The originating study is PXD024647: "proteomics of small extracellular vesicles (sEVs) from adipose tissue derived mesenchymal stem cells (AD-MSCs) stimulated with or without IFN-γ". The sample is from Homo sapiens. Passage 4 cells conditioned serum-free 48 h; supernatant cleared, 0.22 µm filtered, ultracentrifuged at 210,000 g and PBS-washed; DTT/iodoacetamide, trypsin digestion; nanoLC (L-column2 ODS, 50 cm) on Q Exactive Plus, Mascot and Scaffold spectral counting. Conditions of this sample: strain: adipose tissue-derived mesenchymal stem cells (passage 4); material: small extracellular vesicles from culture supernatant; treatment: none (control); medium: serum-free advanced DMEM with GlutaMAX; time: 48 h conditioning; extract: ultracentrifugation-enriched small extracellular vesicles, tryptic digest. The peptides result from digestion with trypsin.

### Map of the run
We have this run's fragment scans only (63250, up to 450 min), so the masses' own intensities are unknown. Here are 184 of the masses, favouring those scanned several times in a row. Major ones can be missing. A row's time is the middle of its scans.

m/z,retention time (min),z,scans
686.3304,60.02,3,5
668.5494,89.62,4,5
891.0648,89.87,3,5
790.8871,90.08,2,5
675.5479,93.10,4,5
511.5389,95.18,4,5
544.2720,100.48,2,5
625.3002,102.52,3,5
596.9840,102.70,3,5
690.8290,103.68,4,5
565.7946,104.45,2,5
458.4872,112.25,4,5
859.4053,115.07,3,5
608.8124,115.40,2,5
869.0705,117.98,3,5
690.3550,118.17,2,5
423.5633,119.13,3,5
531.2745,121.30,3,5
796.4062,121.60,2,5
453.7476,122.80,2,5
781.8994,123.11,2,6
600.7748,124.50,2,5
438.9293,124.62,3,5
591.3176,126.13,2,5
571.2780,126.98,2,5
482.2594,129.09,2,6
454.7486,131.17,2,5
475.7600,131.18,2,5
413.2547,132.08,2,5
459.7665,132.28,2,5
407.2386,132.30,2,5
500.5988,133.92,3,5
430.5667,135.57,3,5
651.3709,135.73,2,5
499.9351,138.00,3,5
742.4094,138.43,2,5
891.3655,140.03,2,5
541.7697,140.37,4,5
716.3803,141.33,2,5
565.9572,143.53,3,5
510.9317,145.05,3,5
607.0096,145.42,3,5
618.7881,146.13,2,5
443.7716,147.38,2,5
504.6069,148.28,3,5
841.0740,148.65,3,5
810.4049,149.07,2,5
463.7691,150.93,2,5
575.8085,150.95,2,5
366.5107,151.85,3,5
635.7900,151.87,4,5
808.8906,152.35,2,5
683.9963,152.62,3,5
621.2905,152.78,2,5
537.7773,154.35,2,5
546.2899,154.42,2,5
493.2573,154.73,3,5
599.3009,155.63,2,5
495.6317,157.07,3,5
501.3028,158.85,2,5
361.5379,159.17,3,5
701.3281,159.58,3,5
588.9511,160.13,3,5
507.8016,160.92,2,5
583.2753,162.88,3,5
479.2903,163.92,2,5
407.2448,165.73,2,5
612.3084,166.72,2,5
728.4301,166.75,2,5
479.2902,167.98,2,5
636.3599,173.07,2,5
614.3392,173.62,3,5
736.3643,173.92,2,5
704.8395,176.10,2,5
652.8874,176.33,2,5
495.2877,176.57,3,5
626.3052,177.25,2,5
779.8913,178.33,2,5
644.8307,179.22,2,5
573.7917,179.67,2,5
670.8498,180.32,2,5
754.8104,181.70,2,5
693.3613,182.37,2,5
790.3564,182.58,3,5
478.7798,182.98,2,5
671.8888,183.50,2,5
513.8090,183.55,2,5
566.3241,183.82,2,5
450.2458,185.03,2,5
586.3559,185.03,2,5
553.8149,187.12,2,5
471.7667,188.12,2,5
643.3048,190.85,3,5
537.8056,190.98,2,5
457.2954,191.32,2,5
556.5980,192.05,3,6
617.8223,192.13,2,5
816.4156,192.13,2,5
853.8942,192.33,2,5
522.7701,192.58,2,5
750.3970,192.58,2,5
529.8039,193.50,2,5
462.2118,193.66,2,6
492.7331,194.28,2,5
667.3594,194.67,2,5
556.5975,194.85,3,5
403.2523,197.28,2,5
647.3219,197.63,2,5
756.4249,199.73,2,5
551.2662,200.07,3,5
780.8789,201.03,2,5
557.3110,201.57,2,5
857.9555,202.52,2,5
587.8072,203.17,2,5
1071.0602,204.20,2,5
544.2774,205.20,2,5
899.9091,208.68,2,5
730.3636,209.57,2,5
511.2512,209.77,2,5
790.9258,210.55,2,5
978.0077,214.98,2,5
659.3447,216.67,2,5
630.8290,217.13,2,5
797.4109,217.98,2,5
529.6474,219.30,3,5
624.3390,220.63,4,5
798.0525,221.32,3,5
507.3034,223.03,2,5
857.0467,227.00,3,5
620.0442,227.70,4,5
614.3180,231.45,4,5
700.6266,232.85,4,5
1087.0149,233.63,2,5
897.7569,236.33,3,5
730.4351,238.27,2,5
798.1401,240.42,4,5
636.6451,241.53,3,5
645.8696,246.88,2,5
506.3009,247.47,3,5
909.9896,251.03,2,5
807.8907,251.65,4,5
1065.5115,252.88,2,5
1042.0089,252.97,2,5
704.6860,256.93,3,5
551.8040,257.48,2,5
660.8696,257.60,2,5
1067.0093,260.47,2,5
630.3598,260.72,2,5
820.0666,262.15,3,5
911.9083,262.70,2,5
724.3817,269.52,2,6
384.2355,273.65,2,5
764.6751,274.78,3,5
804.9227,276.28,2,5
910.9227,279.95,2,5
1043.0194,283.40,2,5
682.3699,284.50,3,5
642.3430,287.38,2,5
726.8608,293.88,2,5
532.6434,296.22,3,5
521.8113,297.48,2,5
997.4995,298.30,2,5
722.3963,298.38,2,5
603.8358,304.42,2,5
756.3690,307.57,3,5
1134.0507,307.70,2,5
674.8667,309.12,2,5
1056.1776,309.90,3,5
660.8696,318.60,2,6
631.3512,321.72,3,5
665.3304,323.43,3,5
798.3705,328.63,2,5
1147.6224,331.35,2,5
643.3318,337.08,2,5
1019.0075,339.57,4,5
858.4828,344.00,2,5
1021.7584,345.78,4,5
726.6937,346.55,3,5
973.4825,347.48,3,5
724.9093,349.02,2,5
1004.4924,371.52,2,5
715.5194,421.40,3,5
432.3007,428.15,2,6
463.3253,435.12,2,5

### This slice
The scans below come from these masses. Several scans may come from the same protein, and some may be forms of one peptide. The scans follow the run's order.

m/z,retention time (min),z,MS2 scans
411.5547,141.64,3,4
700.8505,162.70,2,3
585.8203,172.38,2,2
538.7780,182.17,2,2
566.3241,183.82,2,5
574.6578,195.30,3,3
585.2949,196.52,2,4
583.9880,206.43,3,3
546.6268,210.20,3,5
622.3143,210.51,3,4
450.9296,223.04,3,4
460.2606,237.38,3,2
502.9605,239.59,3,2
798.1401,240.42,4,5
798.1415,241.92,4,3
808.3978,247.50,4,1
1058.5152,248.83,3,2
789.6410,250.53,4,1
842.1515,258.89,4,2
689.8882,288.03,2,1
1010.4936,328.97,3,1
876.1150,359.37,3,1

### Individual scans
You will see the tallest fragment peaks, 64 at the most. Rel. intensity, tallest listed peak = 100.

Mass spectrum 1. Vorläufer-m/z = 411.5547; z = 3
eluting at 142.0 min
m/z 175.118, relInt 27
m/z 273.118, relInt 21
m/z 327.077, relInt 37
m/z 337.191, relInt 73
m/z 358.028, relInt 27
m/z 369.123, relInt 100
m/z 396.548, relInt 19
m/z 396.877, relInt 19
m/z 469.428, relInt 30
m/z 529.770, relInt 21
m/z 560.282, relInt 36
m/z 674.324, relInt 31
What each peak is: 175.118 y1 +R, 337.191 y5²⁺, 560.282 b4, 674.324 b5 +N, 529.770 b8²⁺ +LRD, 273.118 y2-NH3
Rank 1: (+27.99)-RFIDNLRDR 35% / anything else 65%

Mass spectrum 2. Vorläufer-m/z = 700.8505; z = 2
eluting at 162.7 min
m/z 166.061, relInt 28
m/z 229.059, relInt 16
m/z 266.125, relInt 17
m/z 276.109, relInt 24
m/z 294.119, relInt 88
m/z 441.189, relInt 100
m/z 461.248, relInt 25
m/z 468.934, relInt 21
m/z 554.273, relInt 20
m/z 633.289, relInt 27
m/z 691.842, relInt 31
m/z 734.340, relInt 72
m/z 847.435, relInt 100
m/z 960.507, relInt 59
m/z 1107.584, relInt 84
What each peak is: 461.248 y4, 633.289 y6 +GD, 734.340 y7 +T, 847.435 y8 +L, 960.507 y9 +L, 1107.584 y10 +F, 166.061 b1 +(+27.99)-H, 294.119 b2 +Q, 441.189 b3 +F, 554.273 b4 +L, 276.109 b2-H2O, 266.125 a2, 691.842 precursor-H2O²⁺
Rank 1: (+27.99)-HQFLLTGDTQGR 90%

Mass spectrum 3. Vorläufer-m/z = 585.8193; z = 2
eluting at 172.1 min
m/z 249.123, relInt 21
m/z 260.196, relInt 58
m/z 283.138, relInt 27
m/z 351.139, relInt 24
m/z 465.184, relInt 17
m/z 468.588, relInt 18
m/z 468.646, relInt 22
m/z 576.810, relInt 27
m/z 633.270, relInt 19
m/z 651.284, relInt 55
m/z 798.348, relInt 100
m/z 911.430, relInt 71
What each peak is: 260.196 y2 +IK, 351.139 b3 +(+27.99)-QGH, 465.184 b4 +N, 651.284 b6 +SV, 798.348 b7 +F, 911.430 b8 +L, 633.270 b6-H2O, 576.810 precursor-H2O²⁺
Rank 1: (+27.99)-QGHNSVFLIK 90%

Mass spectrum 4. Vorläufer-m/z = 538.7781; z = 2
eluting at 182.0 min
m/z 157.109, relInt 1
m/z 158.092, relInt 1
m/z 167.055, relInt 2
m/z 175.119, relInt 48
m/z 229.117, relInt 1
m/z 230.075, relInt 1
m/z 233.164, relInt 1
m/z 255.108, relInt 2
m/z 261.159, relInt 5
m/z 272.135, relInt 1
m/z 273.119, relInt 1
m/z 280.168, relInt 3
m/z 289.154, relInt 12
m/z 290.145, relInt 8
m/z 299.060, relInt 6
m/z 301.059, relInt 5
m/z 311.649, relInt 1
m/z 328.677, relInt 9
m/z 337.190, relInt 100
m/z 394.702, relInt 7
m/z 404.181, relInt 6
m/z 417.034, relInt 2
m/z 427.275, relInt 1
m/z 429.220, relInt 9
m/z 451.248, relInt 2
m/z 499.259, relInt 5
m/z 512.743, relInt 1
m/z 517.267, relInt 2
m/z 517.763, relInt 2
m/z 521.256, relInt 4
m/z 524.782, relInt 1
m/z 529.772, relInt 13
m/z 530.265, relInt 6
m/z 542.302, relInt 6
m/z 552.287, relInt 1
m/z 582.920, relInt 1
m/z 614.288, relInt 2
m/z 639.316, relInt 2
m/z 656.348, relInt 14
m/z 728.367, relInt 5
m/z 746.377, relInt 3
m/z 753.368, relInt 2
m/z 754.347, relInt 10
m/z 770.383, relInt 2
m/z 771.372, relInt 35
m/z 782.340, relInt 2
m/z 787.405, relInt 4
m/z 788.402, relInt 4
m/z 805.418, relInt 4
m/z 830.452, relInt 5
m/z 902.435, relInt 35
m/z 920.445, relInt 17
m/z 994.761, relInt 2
What each peak is: 175.119 y1 +R, 290.145 y2 +D, 280.168 y4²⁺ +LR, 337.190 y5²⁺ +N, 788.402 y6 +D, 394.702 y6²⁺, 451.248 y7²⁺ +I, 289.154 b2 +(+27.99)-FI, 404.181 b3 +D, 787.405 b6 +NLR, 902.435 b7 +D, 157.109 y1-H2O, 158.092 y1-NH3, 272.135 y2-H2O, 273.119 y2-NH3, 429.220 y3-NH3, 542.302 y4-NH3, 656.348 y5-NH3, 328.677 y5-NH3²⁺, 771.372 y6-NH3, 770.383 b6-NH3, 261.159 a2, 529.772 precursor-H2O²⁺, 530.265 precursor-NH3²⁺, 229.117 int. ID, 230.075 int. DN, 499.259 int. DNLR
Rank 1: (+27.99)-FIDNLRDR 85% / anything else 15%

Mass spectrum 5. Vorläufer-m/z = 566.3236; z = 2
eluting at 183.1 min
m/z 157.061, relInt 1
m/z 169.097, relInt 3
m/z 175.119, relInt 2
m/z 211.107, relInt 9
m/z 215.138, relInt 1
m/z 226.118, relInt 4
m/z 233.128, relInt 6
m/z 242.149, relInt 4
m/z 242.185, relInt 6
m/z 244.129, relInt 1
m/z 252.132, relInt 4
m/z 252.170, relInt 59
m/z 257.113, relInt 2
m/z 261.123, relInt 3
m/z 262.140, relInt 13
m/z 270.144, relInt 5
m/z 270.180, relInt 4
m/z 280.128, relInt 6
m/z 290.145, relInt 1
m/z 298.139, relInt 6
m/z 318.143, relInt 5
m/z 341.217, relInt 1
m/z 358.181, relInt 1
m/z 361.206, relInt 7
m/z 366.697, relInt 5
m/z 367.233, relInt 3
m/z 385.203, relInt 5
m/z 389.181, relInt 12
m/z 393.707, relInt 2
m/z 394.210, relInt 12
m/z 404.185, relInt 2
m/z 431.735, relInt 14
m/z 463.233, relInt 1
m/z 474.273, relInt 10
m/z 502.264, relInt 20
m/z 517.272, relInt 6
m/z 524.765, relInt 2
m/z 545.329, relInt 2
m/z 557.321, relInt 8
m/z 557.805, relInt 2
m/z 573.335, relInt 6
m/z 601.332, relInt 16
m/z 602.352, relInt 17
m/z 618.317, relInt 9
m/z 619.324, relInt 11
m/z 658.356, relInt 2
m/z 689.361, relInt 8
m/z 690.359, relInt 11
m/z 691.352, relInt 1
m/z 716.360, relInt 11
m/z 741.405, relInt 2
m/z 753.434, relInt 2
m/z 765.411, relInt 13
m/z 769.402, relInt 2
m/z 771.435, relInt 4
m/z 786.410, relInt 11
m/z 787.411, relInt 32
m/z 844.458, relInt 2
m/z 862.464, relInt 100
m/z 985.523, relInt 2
What each peak is: 262.140 y2 +DK, 361.206 y3 +V, 545.329 y5 +AL, 602.352 y6 +G, 765.411 y7 +Y, 862.464 y8 +P, 431.735 y8²⁺, 270.180 b2 +(+27.99)-LK, 367.233 b3 +P, 658.356 b6 +YGA, 771.435 b7 +L, 985.523 b9 +VD, 244.129 y2-H2O, 844.458 y8-H2O, 252.170 b2-H2O, 753.434 b7-H2O, 242.185 a2, 557.321 precursor-H2O²⁺, 557.805 precursor-NH3²⁺, 233.128 int. PY-CO, 242.149 int. GAL, 261.123 int. PY, 318.143 int. PYG, 341.217 int. GALV, 389.181 int. PYGA, 502.264 int. PYGAL, 601.332 int. PYGALV
Rank 1: (+27.99)-LKPYGALVDK 85% / anything else 15%

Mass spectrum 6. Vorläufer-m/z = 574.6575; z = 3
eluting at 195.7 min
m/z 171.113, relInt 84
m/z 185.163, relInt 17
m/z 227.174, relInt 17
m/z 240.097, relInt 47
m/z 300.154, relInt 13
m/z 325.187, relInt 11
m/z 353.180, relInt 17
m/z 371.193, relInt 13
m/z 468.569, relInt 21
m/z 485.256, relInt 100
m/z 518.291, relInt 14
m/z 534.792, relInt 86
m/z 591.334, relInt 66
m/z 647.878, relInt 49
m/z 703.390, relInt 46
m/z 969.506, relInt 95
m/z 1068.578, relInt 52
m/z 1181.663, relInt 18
What each peak is: 518.291 y4, 969.506 y9, 485.256 y9²⁺, 1068.578 y10 +V, 534.792 y10²⁺, 1181.663 y11 +L, 591.334 y11²⁺, 647.878 y12²⁺ +L, 171.113 b2 +GL, 300.154 b3 +E, 703.390 y13-NH3²⁺, 227.174 int. LL, 353.180 int. LEQ-H2O, 371.193 int. LEQ
Rank 1: GLEQLLVGGSHLKENK 90%

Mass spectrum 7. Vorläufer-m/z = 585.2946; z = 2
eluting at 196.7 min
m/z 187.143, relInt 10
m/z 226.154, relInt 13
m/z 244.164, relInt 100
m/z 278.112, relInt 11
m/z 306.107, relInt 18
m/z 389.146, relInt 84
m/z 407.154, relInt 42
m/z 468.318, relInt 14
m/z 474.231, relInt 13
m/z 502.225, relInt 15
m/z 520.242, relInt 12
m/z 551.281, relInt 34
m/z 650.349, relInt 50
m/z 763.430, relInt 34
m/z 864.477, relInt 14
What each peak is: 244.164 y2 +PK, 551.281 y5 +SGY, 650.349 y6 +V, 763.430 y7 +L, 864.477 y8 +T, 306.107 b3 +(+27.99)-GGY, 407.154 b4 +T, 520.242 b5 +L, 226.154 y2-H2O, 389.146 b4-H2O, 502.225 b5-H2O, 278.112 a3
Rank 1: (+27.99)-GGYTLVSGYPK 90%

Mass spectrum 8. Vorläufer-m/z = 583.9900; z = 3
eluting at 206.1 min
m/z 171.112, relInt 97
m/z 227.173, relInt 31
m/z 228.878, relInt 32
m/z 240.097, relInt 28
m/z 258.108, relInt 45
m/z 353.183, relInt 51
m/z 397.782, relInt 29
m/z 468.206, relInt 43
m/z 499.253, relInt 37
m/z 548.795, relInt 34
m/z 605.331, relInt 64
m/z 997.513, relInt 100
What each peak is: 997.513 y9, 499.253 y9²⁺, 548.795 y10²⁺ +V, 605.331 y11²⁺ +L, 171.112 b2 +GL, 227.173 int. LL, 240.097 int. EQ-H2O, 258.108 int. EQ
Rank 1: GLEQLLVGGS(+27.99)HLKENK 25% / GLEQLLVGGSHLK(+27.99)ENK 5% / anything else 70%

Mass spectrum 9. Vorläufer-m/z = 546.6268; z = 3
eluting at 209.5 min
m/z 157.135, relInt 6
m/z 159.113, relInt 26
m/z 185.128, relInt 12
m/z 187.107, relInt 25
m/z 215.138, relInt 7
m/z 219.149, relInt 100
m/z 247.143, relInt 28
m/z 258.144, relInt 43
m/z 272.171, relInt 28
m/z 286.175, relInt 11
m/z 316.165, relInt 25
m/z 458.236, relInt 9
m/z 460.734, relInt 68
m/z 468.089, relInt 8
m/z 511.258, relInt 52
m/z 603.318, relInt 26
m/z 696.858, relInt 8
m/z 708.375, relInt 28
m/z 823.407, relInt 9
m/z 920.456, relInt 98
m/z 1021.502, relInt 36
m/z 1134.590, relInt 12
What each peak is: 272.171 y2 +PR, 458.236 y3 +E(+57.02), 708.375 y5 +HL, 823.407 y6 +D, 920.456 y7 +P, 460.734 y7²⁺, 1021.502 y8 +T, 511.258 y8²⁺, 1134.590 y9 +I, 603.318 y10²⁺ +A, 247.143 b2 +VF, 316.165 b3-H2O, 219.149 a2, 157.135 int. AI-CO, 159.113 int. SV-CO, 185.128 int. AI, 187.107 int. SV, 215.138 int. IT, 258.144 int. SVA, 286.175 int. AIT
Rank 1: VFSVAITPDHLE(+57.02)PR 65% / VFSVAITPDH(+57.02)LEPR 5% / anything else 30%

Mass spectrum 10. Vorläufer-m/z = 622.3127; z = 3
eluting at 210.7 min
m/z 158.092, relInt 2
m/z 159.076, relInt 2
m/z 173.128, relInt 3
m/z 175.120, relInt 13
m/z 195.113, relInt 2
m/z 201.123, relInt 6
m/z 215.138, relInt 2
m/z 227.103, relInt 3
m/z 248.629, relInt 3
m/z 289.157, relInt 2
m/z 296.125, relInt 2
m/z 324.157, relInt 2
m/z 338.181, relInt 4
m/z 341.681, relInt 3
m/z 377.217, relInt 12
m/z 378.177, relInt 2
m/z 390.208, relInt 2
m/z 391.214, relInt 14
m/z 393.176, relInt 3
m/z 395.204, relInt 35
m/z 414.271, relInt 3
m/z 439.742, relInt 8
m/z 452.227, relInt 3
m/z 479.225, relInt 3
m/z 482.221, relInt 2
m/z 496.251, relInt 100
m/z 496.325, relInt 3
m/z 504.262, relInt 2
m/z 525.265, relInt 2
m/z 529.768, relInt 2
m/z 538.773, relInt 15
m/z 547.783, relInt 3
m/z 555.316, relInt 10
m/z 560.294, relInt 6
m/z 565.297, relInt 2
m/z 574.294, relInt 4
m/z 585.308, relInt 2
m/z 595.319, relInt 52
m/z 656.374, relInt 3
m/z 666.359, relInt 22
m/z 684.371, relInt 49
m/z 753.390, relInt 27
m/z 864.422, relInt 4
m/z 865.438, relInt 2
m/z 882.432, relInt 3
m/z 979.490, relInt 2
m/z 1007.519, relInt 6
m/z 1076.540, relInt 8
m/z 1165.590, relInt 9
What each peak is: -
Rank 1: no reliable match

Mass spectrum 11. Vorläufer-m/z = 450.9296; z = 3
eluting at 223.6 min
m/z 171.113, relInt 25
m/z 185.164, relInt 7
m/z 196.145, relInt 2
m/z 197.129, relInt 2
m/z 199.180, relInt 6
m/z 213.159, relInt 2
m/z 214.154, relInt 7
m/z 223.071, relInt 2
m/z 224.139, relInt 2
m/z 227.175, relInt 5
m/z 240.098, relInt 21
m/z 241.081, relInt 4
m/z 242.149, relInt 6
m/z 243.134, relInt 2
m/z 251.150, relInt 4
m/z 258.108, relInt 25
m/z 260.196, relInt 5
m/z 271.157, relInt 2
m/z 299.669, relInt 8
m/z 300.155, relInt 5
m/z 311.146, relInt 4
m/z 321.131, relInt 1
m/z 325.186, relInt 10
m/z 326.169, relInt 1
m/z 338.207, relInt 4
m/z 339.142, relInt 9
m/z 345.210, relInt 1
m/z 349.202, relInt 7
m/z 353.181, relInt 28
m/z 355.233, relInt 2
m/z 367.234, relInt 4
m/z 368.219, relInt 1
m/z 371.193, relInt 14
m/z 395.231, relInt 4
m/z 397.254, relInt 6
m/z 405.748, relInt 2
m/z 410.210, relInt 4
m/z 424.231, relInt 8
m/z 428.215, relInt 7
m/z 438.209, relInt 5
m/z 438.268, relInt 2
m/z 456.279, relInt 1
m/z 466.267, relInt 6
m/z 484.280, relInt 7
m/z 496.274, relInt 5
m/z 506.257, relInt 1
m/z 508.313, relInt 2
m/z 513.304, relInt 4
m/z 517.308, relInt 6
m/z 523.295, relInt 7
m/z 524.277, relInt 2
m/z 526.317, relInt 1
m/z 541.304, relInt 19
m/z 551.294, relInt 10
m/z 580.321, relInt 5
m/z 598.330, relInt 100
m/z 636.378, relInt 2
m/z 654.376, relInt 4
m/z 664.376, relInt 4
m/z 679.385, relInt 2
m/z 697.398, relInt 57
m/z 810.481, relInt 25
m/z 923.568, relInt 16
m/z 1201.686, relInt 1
Relative to scan 6, the neutral mass is about 371.18 Da lighter. Recurring here: that scan's b2 and b3. Moved by the same mass, divided by the ion's charge: that scan's y9 to 598.330 (y6 here), y9²⁺ to 299.669 (y6²⁺ here), y10 to 697.398 (y7 here), y10²⁺ to 349.202 (y7²⁺ here), y11²⁺ to 405.748 (y8²⁺ here).
What each peak is: 260.196 y2 +LK, 397.254 y3 +H, 484.280 y4 +S, 271.157 y5²⁺ +G, 598.330 y6 +G, 299.669 y6²⁺, 697.398 y7 +V, 349.202 y7²⁺, 405.748 y8²⁺ +L, 923.568 y9 +L, 526.317 y10²⁺ +Q, 171.113 b2 +GL, 300.155 b3 +E, 428.215 b4 +Q, 541.304 b5 +L, 654.376 b6 +L, 810.481 b8 +VG, 580.321 y6-H2O, 679.385 y7-H2O, 517.308 y10-H2O²⁺, 524.277 b5-NH3, 636.378 b6-H2O, 513.304 a5, 185.164 int. LV-CO, 199.180 int. LL-CO, 213.159 int. LV, 214.154 int. QL-CO, 227.175 int. LL, 240.098 int. EQ-H2O, 242.149 int. QL, 243.134 int. LE, 251.150 int. HL, 258.108 int. EQ, 339.142 int. GGSH, 353.181 int. LEQ-H2O, 355.233 int. QLL, 371.193 int. LEQ
Rank 1: GLEQLLVGGSHLK 99%

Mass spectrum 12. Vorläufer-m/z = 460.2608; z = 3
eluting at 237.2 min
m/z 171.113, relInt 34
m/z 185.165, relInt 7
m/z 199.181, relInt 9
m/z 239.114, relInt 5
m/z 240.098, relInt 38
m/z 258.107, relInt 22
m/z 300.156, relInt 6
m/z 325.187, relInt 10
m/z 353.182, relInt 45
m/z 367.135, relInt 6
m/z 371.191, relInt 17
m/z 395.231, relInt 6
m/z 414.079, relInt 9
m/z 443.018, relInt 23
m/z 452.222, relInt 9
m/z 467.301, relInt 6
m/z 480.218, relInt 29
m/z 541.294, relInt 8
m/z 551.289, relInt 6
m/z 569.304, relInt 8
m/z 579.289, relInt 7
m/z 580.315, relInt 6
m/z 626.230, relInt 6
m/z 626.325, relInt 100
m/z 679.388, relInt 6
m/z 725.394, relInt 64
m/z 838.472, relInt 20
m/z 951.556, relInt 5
Relative to scan 11, the neutral mass is about 27.99 Da heavier. Shared peaks include scan 11's b2, b3 and b5. Shifted by that mass: scan 11's y6 to 626.325, y7 to 725.394, y9 to 951.556.
What each peak is: 569.304 y5, 626.325 y6 +G, 725.394 y7 +V, 838.472 y8 +L, 951.556 y9 +L, 171.113 b2 +GL, 300.156 b3 +E, 541.294 b5 +QL, 551.289 y5-H2O, 240.098 int. EQ-H2O, 258.107 int. EQ, 353.182 int. LEQ-H2O, 367.135 int. GGS(+27.99)H, 371.191 int. LEQ
Rank 1: GLEQLLVGGS(+27.99)HLK 85% / anything else 15%

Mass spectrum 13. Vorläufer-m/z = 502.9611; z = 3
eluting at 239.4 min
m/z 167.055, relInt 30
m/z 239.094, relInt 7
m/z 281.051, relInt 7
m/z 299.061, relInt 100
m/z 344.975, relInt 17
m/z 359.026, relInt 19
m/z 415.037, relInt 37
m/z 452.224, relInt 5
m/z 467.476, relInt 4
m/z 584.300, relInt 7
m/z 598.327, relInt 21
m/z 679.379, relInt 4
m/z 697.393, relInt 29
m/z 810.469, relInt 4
What each peak is: 598.327 y6, 584.300 b5, 697.393 b6 +L, 810.469 b7 +L, 679.379 b6-H2O
Rank 1: (+27.99)-KGLEQLLVGGSHLK 35% / anything else 65%

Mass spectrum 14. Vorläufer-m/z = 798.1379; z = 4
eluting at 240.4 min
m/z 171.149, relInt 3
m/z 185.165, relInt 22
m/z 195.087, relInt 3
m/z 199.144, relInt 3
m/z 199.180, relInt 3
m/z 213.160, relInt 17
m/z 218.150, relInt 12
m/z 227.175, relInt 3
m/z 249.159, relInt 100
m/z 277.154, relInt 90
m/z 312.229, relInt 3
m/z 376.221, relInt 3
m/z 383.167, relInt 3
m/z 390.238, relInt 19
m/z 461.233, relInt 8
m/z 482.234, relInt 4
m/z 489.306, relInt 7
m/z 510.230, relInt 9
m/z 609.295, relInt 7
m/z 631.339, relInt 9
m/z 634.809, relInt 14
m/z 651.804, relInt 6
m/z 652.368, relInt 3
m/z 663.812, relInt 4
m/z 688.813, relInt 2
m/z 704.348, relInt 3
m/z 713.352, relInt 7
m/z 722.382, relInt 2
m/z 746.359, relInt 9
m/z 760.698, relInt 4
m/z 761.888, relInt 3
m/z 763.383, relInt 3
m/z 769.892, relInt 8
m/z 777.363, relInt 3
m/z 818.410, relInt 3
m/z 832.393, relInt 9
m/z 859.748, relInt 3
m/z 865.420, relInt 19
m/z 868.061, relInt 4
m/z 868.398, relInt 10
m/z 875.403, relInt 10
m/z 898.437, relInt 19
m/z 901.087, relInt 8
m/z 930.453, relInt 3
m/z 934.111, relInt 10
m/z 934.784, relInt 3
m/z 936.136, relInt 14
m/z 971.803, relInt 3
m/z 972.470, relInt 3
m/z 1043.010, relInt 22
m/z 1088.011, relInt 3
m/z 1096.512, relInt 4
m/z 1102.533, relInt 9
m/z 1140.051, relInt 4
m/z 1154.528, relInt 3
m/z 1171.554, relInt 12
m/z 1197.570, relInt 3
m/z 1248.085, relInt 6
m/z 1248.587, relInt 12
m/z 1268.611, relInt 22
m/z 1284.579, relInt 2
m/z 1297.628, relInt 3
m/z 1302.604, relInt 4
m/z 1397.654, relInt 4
What each peak is: 218.150 y2 +AK, 461.233 y4 +NE, 631.339 y6 +AV, 746.359 y7 +D, 875.403 y8 +E, 1102.533 y11 +GGL, 1096.512 y20²⁺, 868.061 y24³⁺, 901.087 y25³⁺ +V, 934.111 y26³⁺ +V, 971.803 y27³⁺ +I, 277.154 b2 +YL, 390.238 b3 +I, 489.306 b4 +V, 1088.011 y20-NH3²⁺, 249.159 a2, 171.149 int. VV-CO, 185.165 int. IV-CO, 195.087 int. GH, 199.144 int. VV, 199.180 int. LI-CO, 213.160 int. IV, 227.175 int. LI, 312.229 int. IVV, 868.398 y24³⁺ M+1
Rank 1: YLIVVTDGHPLEGYKEP(+15.99)C(+57.02)GGLEDAVNEAK 20% / YLIVVTDGHP(+15.99)LEGYKEPC(+57.02)GGLEDAVNEAK 15% / anything else 65%

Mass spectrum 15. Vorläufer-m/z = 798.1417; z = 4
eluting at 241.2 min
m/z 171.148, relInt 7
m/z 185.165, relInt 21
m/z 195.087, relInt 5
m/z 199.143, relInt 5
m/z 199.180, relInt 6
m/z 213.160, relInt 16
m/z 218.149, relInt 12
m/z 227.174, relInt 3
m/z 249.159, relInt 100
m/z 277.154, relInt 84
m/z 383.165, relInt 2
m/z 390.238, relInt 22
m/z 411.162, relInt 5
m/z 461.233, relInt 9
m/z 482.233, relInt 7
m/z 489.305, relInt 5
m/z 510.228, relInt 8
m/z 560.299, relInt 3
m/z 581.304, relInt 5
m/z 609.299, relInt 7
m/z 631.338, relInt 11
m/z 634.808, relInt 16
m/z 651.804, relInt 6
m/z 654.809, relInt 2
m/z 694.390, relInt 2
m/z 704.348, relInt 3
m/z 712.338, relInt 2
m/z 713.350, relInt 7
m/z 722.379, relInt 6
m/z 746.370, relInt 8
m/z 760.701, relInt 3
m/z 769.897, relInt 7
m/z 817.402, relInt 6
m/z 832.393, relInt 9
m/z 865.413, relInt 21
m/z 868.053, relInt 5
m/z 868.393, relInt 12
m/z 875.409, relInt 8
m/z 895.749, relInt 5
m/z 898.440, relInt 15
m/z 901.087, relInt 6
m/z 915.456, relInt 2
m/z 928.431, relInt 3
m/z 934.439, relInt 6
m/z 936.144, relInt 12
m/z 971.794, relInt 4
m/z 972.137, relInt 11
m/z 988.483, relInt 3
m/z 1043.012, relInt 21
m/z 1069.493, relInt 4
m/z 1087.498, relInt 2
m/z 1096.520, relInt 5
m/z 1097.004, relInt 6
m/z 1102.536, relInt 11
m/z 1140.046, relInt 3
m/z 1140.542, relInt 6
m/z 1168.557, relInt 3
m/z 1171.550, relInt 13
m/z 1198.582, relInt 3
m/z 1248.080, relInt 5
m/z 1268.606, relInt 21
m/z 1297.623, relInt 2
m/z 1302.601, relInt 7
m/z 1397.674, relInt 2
What each peak is: 218.149 y2 +AK, 461.233 y4 +NE, 560.299 y5 +V, 631.338 y6 +A, 746.370 y7 +D, 875.409 y8 +E, 988.483 y9 +L, 1102.536 y11 +GG, 1096.520 y20²⁺, 868.053 y24³⁺, 901.087 y25³⁺ +V, 971.794 y27³⁺ +IV, 277.154 b2 +YL, 390.238 b3 +I, 489.305 b4 +V, 1087.498 y20-H2O²⁺, 249.159 a2, 171.148 int. VV-CO, 185.165 int. IV-CO, 195.087 int. GH, 199.143 int. VV, 199.180 int. LI-CO, 213.160 int. IV, 227.174 int. LI, 411.162 int. TDGH, 868.393 y24³⁺ M+1, 972.137 y27³⁺ M+1
Rank 1: YLIVVTDGHPLEGYKEP(+15.99)C(+57.02)GGLEDAVNEAK 20% / YLIVVTDGHP(+15.99)LEGYKEPC(+57.02)GGLEDAVNEAK 15% / anything else 65%

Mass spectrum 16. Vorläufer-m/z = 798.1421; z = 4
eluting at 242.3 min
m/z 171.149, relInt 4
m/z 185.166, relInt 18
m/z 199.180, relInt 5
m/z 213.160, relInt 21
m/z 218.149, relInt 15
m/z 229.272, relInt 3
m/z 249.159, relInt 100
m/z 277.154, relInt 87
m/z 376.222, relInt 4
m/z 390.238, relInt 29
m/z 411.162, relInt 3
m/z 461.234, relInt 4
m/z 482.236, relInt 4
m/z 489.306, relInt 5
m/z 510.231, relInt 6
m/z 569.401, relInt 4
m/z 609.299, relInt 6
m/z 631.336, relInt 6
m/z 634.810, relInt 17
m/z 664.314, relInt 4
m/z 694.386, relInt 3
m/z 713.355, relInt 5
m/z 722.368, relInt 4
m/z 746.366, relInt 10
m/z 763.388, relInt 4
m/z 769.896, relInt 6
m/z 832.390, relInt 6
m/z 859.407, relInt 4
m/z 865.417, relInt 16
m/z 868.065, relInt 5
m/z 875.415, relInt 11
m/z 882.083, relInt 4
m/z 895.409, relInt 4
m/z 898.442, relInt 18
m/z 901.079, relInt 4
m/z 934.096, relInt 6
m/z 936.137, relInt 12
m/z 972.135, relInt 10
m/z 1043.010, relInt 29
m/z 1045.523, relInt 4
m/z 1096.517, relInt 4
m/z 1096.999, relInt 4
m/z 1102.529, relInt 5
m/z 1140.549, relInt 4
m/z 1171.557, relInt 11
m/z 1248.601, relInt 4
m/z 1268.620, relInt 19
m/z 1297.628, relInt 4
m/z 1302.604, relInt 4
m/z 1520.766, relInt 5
What each peak is: 218.149 y2 +AK, 461.234 y4 +NE, 631.336 y6 +AV, 746.366 y7 +D, 875.415 y8 +E, 1045.523 y10 +GL, 1102.529 y11 +G, 1096.517 y20²⁺, 868.065 y24³⁺, 901.079 y25³⁺ +V, 934.096 y26³⁺ +V, 277.154 b2 +YL, 390.238 b3 +I, 489.306 b4 +V, 249.159 a2, 185.166 int. IV-CO, 213.160 int. IV, 411.162 int. TDGH
Rank 1: YLIVVTDGHPLEGYKEP(+15.99)C(+57.02)GGLEDAVNEAK 20% / YLIVVTDGHP(+15.99)LEGYKEPC(+57.02)GGLEDAVNEAK 15% / anything else 65%

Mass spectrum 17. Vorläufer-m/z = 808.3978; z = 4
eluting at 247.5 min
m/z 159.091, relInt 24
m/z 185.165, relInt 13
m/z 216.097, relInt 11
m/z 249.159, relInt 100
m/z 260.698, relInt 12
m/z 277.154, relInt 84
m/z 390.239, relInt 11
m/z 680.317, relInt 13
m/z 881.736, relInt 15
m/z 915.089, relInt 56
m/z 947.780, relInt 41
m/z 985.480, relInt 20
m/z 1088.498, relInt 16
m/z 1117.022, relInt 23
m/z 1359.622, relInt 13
What each peak is: 1359.622 y13, 680.317 y13²⁺, 1117.022 y20²⁺, 881.736 y24³⁺, 947.780 y26³⁺ +VV, 985.480 y27³⁺ +I, 277.154 b2 +YL, 390.239 b3 +I, 249.159 a2
Rank 1: YLIVVTDGHPLE(+57.02)GYKEPC(+57.02)GGLEDAVNEAK 15% / YLIVVTDGHPLEGYKE(+57.02)PC(+57.02)GGLEDAVNEAK 15% / anything else 70%

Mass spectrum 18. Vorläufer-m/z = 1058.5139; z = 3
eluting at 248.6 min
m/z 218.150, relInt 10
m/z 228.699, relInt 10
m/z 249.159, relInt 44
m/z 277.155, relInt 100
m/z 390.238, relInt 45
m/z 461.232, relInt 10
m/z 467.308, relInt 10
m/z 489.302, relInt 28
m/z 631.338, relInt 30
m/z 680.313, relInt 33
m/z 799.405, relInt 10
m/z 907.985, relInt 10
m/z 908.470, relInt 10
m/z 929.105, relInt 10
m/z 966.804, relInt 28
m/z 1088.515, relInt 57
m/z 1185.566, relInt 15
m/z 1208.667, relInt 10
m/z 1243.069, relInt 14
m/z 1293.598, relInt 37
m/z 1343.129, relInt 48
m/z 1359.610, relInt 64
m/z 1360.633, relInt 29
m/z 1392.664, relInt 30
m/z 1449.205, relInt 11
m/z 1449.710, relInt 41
What each peak is: 218.150 y2 +AK, 461.232 y4 +NE, 631.338 y6 +AV, 1359.610 y13, 680.313 y13²⁺, 1088.515 y20²⁺, 1185.566 y22²⁺ +GH, 1243.069 y23²⁺ +D, 1293.598 y24²⁺ +T, 1343.129 y25²⁺ +V, 1392.664 y26²⁺ +V, 1449.205 y27²⁺ +I, 277.155 b2 +YL, 390.238 b3 +I, 489.302 b4 +V, 1208.667 b11, 249.159 a2
Rank 1: YLIVVTDGHPLEGYKEPC(+57.02)GGLEDAVNEAK 90%

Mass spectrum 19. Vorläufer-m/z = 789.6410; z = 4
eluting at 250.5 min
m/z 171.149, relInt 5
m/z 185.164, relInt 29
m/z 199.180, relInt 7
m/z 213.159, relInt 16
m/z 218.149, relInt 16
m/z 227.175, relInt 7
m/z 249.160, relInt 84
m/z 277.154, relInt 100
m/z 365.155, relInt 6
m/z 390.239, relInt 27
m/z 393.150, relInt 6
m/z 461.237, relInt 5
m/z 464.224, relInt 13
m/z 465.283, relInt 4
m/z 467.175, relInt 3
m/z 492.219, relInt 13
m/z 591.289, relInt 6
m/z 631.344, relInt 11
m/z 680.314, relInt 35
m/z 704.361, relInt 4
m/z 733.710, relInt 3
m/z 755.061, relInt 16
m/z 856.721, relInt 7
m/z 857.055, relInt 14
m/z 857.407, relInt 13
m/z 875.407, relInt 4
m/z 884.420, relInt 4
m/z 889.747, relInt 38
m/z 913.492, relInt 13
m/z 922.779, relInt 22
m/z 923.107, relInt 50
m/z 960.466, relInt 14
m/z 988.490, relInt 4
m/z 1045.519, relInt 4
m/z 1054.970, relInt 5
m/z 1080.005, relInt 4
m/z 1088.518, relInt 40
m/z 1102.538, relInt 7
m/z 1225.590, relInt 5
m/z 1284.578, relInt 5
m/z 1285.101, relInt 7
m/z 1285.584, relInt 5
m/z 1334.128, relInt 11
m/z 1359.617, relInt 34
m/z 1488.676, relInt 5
What each peak is: 218.149 y2 +AK, 461.237 y4 +NE, 631.344 y6 +AV, 875.407 y8 +ED, 988.490 y9 +L, 1045.519 y10 +G, 1102.538 y11 +G, 1359.617 y13 +PC(+57.02), 680.314 y13²⁺, 1488.676 y14 +E, 1088.518 y20²⁺, 1284.578 y24²⁺, 856.721 y24³⁺, 1334.128 y25²⁺ +V, 889.747 y25³⁺, 922.779 y26³⁺ +V, 960.466 y27³⁺ +I, 277.154 b2 +YL, 390.239 b3 +I, 704.361 b19³⁺, 857.407 y8-H2O, 1080.005 y20-NH3²⁺, 249.160 a2, 185.164 int. IV-CO, 199.180 int. LI-CO, 213.159 int. IV, 227.175 int. LI, 393.150 int. TD(-18.01)GH, 857.055 y24³⁺ M+1, 923.107 y26³⁺ M+1
Rank 1: YLIVVTD(-18.01)GHPLEGYKEPC(+57.02)GGLEDAVNEAK 45% / YLIVVT(-18.01)DGHPLEGYKEPC(+57.02)GGLEDAVNEAK 40% / anything else 15%

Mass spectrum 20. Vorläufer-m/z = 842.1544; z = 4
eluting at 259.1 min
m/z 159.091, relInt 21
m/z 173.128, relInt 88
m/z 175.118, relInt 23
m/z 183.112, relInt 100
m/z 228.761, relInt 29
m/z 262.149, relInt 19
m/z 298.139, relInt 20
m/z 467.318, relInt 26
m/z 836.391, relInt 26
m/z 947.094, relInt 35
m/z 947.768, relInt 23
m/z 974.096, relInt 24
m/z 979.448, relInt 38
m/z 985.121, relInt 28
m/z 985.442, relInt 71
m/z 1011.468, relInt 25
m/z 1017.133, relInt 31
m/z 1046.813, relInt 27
What each peak is: -
Rank 1: no peptide assigned

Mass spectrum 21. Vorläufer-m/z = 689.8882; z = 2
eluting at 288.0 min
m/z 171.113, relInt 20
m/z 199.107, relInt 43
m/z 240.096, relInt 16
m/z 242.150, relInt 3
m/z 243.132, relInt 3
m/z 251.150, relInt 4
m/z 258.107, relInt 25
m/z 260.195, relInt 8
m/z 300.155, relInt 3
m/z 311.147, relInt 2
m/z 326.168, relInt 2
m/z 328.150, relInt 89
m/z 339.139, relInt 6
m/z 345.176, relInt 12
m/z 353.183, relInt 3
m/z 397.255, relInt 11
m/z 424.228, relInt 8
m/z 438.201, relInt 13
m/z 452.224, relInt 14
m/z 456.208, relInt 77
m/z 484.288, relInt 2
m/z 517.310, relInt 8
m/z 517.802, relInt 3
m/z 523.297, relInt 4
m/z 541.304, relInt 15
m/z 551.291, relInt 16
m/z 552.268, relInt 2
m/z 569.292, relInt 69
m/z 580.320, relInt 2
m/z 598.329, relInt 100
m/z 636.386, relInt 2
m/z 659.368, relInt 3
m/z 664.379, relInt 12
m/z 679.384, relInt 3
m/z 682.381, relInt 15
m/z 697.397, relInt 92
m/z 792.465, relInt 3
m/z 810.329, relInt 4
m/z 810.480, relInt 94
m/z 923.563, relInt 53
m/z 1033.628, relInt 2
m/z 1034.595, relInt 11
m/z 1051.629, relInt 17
Against scan 11, this peptide measures about 27.99 Da heavier. Recurring here: that scan's y2, y3, y4, y6, y7 and y9. Shifted by that mass: that scan's b2 to 199.107, b3 to 328.150, b4 to 456.208, b5 to 569.292, b6 to 682.381.
What each peak is: 260.195 y2 +LK, 397.255 y3 +H, 484.288 y4 +S, 541.304 y5 +G, 598.329 y6 +G, 697.397 y7 +V, 810.480 y8 +L, 923.563 y9 +L, 1051.629 y10 +Q, 199.107 b2 +(+27.99)-GL, 328.150 b3 +E, 456.208 b4 +Q, 569.292 b5 +L, 682.381 b6 +L, 523.297 y5-H2O, 580.320 y6-H2O, 679.384 y7-H2O, 792.465 y8-H2O, 1034.595 y10-NH3, 517.310 y10-H2O²⁺, 517.802 y10-NH3²⁺, 438.201 b4-H2O, 552.268 b5-NH3, 171.113 a2, 300.155 a3, 240.096 int. EQ-H2O, 242.150 int. QL, 243.132 int. LE, 251.150 int. HL, 258.107 int. EQ, 339.139 int. GGSH
Rank 1: (+27.99)-GLEQLLVGGSHLK 90%

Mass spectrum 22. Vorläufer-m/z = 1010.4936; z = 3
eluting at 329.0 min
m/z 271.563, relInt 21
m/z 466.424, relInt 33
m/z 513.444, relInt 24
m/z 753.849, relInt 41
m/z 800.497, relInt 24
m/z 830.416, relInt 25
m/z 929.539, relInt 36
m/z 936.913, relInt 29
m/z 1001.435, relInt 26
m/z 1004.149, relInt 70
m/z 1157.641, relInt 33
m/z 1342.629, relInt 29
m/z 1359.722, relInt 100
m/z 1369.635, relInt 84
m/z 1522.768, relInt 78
What each peak is: 800.497 y7, 929.539 y8 +E, 1157.641 y10 +EV, 1359.722 y12 +SD, 1522.768 y13 +Y, 830.416 y14²⁺ +H, 936.913 b16²⁺, 1001.435 b17²⁺ +E
Rank 1: C(+57.02)DRNLVWNAGALHYSDEVEIIQGLTR 90%

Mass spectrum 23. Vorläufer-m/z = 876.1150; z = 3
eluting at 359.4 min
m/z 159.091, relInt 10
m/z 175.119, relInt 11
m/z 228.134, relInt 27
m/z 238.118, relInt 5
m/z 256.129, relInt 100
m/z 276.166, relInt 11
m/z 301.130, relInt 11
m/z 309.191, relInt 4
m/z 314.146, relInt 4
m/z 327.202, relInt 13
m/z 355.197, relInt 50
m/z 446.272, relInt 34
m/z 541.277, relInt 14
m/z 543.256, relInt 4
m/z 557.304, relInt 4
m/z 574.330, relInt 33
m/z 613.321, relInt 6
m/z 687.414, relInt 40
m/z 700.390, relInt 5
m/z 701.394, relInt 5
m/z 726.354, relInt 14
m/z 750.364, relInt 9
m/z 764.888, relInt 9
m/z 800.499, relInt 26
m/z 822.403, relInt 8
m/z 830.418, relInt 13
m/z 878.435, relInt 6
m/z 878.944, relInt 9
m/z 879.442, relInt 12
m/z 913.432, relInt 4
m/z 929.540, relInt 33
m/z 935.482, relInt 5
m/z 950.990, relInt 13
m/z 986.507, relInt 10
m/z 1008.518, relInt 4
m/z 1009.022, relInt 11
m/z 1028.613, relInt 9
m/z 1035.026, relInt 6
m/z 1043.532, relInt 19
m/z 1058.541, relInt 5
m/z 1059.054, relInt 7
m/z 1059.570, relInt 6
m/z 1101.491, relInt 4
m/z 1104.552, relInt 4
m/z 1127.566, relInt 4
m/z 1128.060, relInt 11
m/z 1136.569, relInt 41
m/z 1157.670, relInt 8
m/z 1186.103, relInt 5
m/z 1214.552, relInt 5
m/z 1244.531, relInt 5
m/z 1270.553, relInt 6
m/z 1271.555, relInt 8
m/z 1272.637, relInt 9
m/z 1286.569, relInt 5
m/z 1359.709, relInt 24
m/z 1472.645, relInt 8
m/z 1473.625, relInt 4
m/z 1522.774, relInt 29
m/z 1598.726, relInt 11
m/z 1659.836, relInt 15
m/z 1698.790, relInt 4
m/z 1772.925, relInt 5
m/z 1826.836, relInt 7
Against scan 22, this peptide measures about 403.14 Da lighter. The peaks in common include that scan's y7, y8, y12, y13 and y14²⁺.
What each peak is: 175.119 y1 +R, 276.166 y2 +T, 446.272 y4 +GL, 574.330 y5 +Q, 687.414 y6 +I, 800.499 y7 +I, 929.540 y8 +E, 1028.613 y9 +V, 1359.709 y12 +SDE, 1522.774 y13 +Y, 1659.836 y14 +H, 830.418 y14²⁺, 1772.925 y15 +L, 950.990 y17²⁺ +GA, 986.507 y18²⁺ +A, 1043.532 y19²⁺ +N, 1136.569 y20²⁺ +W, 1186.103 y21²⁺ +V, 256.129 b2 +(+27.99)-NL, 355.197 b3 +V, 541.277 b4 +W, 726.354 b6 +NA, 1104.552 b10, 1598.726 b14, 1826.836 b16 +VE, 557.304 y5-NH3, 1035.026 y19-NH3²⁺, 1127.566 y20-H2O²⁺, 1128.060 y20-NH3²⁺, 238.118 b2-H2O, 228.134 a2, 327.202 a3, 301.130 int. WN, 314.146 int. NAGA, 159.091 immonium W
Rank 1: (+27.99)-NLVWNAGALHYSDEVEIIQGLTR 90%

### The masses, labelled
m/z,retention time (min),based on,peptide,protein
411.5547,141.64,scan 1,(+27.99)-RFIDNLRDR (only a guess),"COL6A1, if the peptide is right"
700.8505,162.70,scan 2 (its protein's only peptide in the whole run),(+27.99)-HQFLLTGDTQGR,A1BG (rests on one peptide)
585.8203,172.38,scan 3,(+27.99)-QGHNSVFLIK,HPX
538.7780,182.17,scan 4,(+27.99)-FIDNLRDR,COL6A1 (or a close relative)
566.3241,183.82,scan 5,(+27.99)-LKPYGALVDK,COL6A1
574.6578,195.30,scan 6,GLEQLLVGGSHLKENK,COL6A1
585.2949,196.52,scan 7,(+27.99)-GGYTLVSGYPK,HPX
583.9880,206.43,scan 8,GLEQLLVGGS(+27.99)HLKENK (only a guess),"COL6A1, if the peptide is right"
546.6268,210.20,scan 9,VFSVAITPDHLE(+57.02)PR (uncertain),"COL6A1, if the peptide is right"
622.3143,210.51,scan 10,unknown,-
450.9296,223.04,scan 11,GLEQLLVGGSHLK,COL6A1
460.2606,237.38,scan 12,GLEQLLVGGS(+27.99)HLK,COL6A1
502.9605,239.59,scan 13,(+27.99)-KGLEQLLVGGSHLK (only a guess),"COL6A1, if the peptide is right"
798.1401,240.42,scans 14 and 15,YLIVVTDGHPLEGYKEP(+15.99)C(+57.02)GGLEDAVNEAK (only a guess),"COL6A1, if the peptide is right"
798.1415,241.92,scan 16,YLIVVTDGHPLEGYKEP(+15.99)C(+57.02)GGLEDAVNEAK (only a guess),"COL6A1, if the peptide is right"
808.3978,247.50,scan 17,YLIVVTDGHPLE(+57.02)GYKEPC(+57.02)GGLEDAVNEAK (only a guess),"COL6A1, if the peptide is right"
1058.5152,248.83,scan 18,YLIVVTDGHPLEGYKEPC(+57.02)GGLEDAVNEAK,COL6A1
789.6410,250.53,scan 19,YLIVVTD(-18.01)GHPLEGYKEPC(+57.02)GGLEDAVNEAK (site uncertain),COL6A1
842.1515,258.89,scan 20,unknown,-
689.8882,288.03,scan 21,(+27.99)-GLEQLLVGGSHLK,COL6A1
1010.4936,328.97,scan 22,C(+57.02)DRNLVWNAGALHYSDEVEIIQGLTR,COL6A1
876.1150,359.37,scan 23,(+27.99)-NLVWNAGALHYSDEVEIIQGLTR,COL6A1

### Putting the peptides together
- Scans 3 and 7: 2 peptides of Hemopexin (HPX, P02790). These scans cover residues 103-112 and 333-343 of its 462 residues.
- Scans 4, 5, 6, 11, 12, 18, 19, 21, 22 and 23: 7 peptides of Collagen alpha-1(VI) chain (COL6A1, P12109). These scans cover residues 52-61, 69-76, 80-105 and 136-180 of its 1028 residues. 1 of the peptides could also come from a close relative. Scans 1, 8, 9, 13, 14, 15, 16 and 17 may belong here too.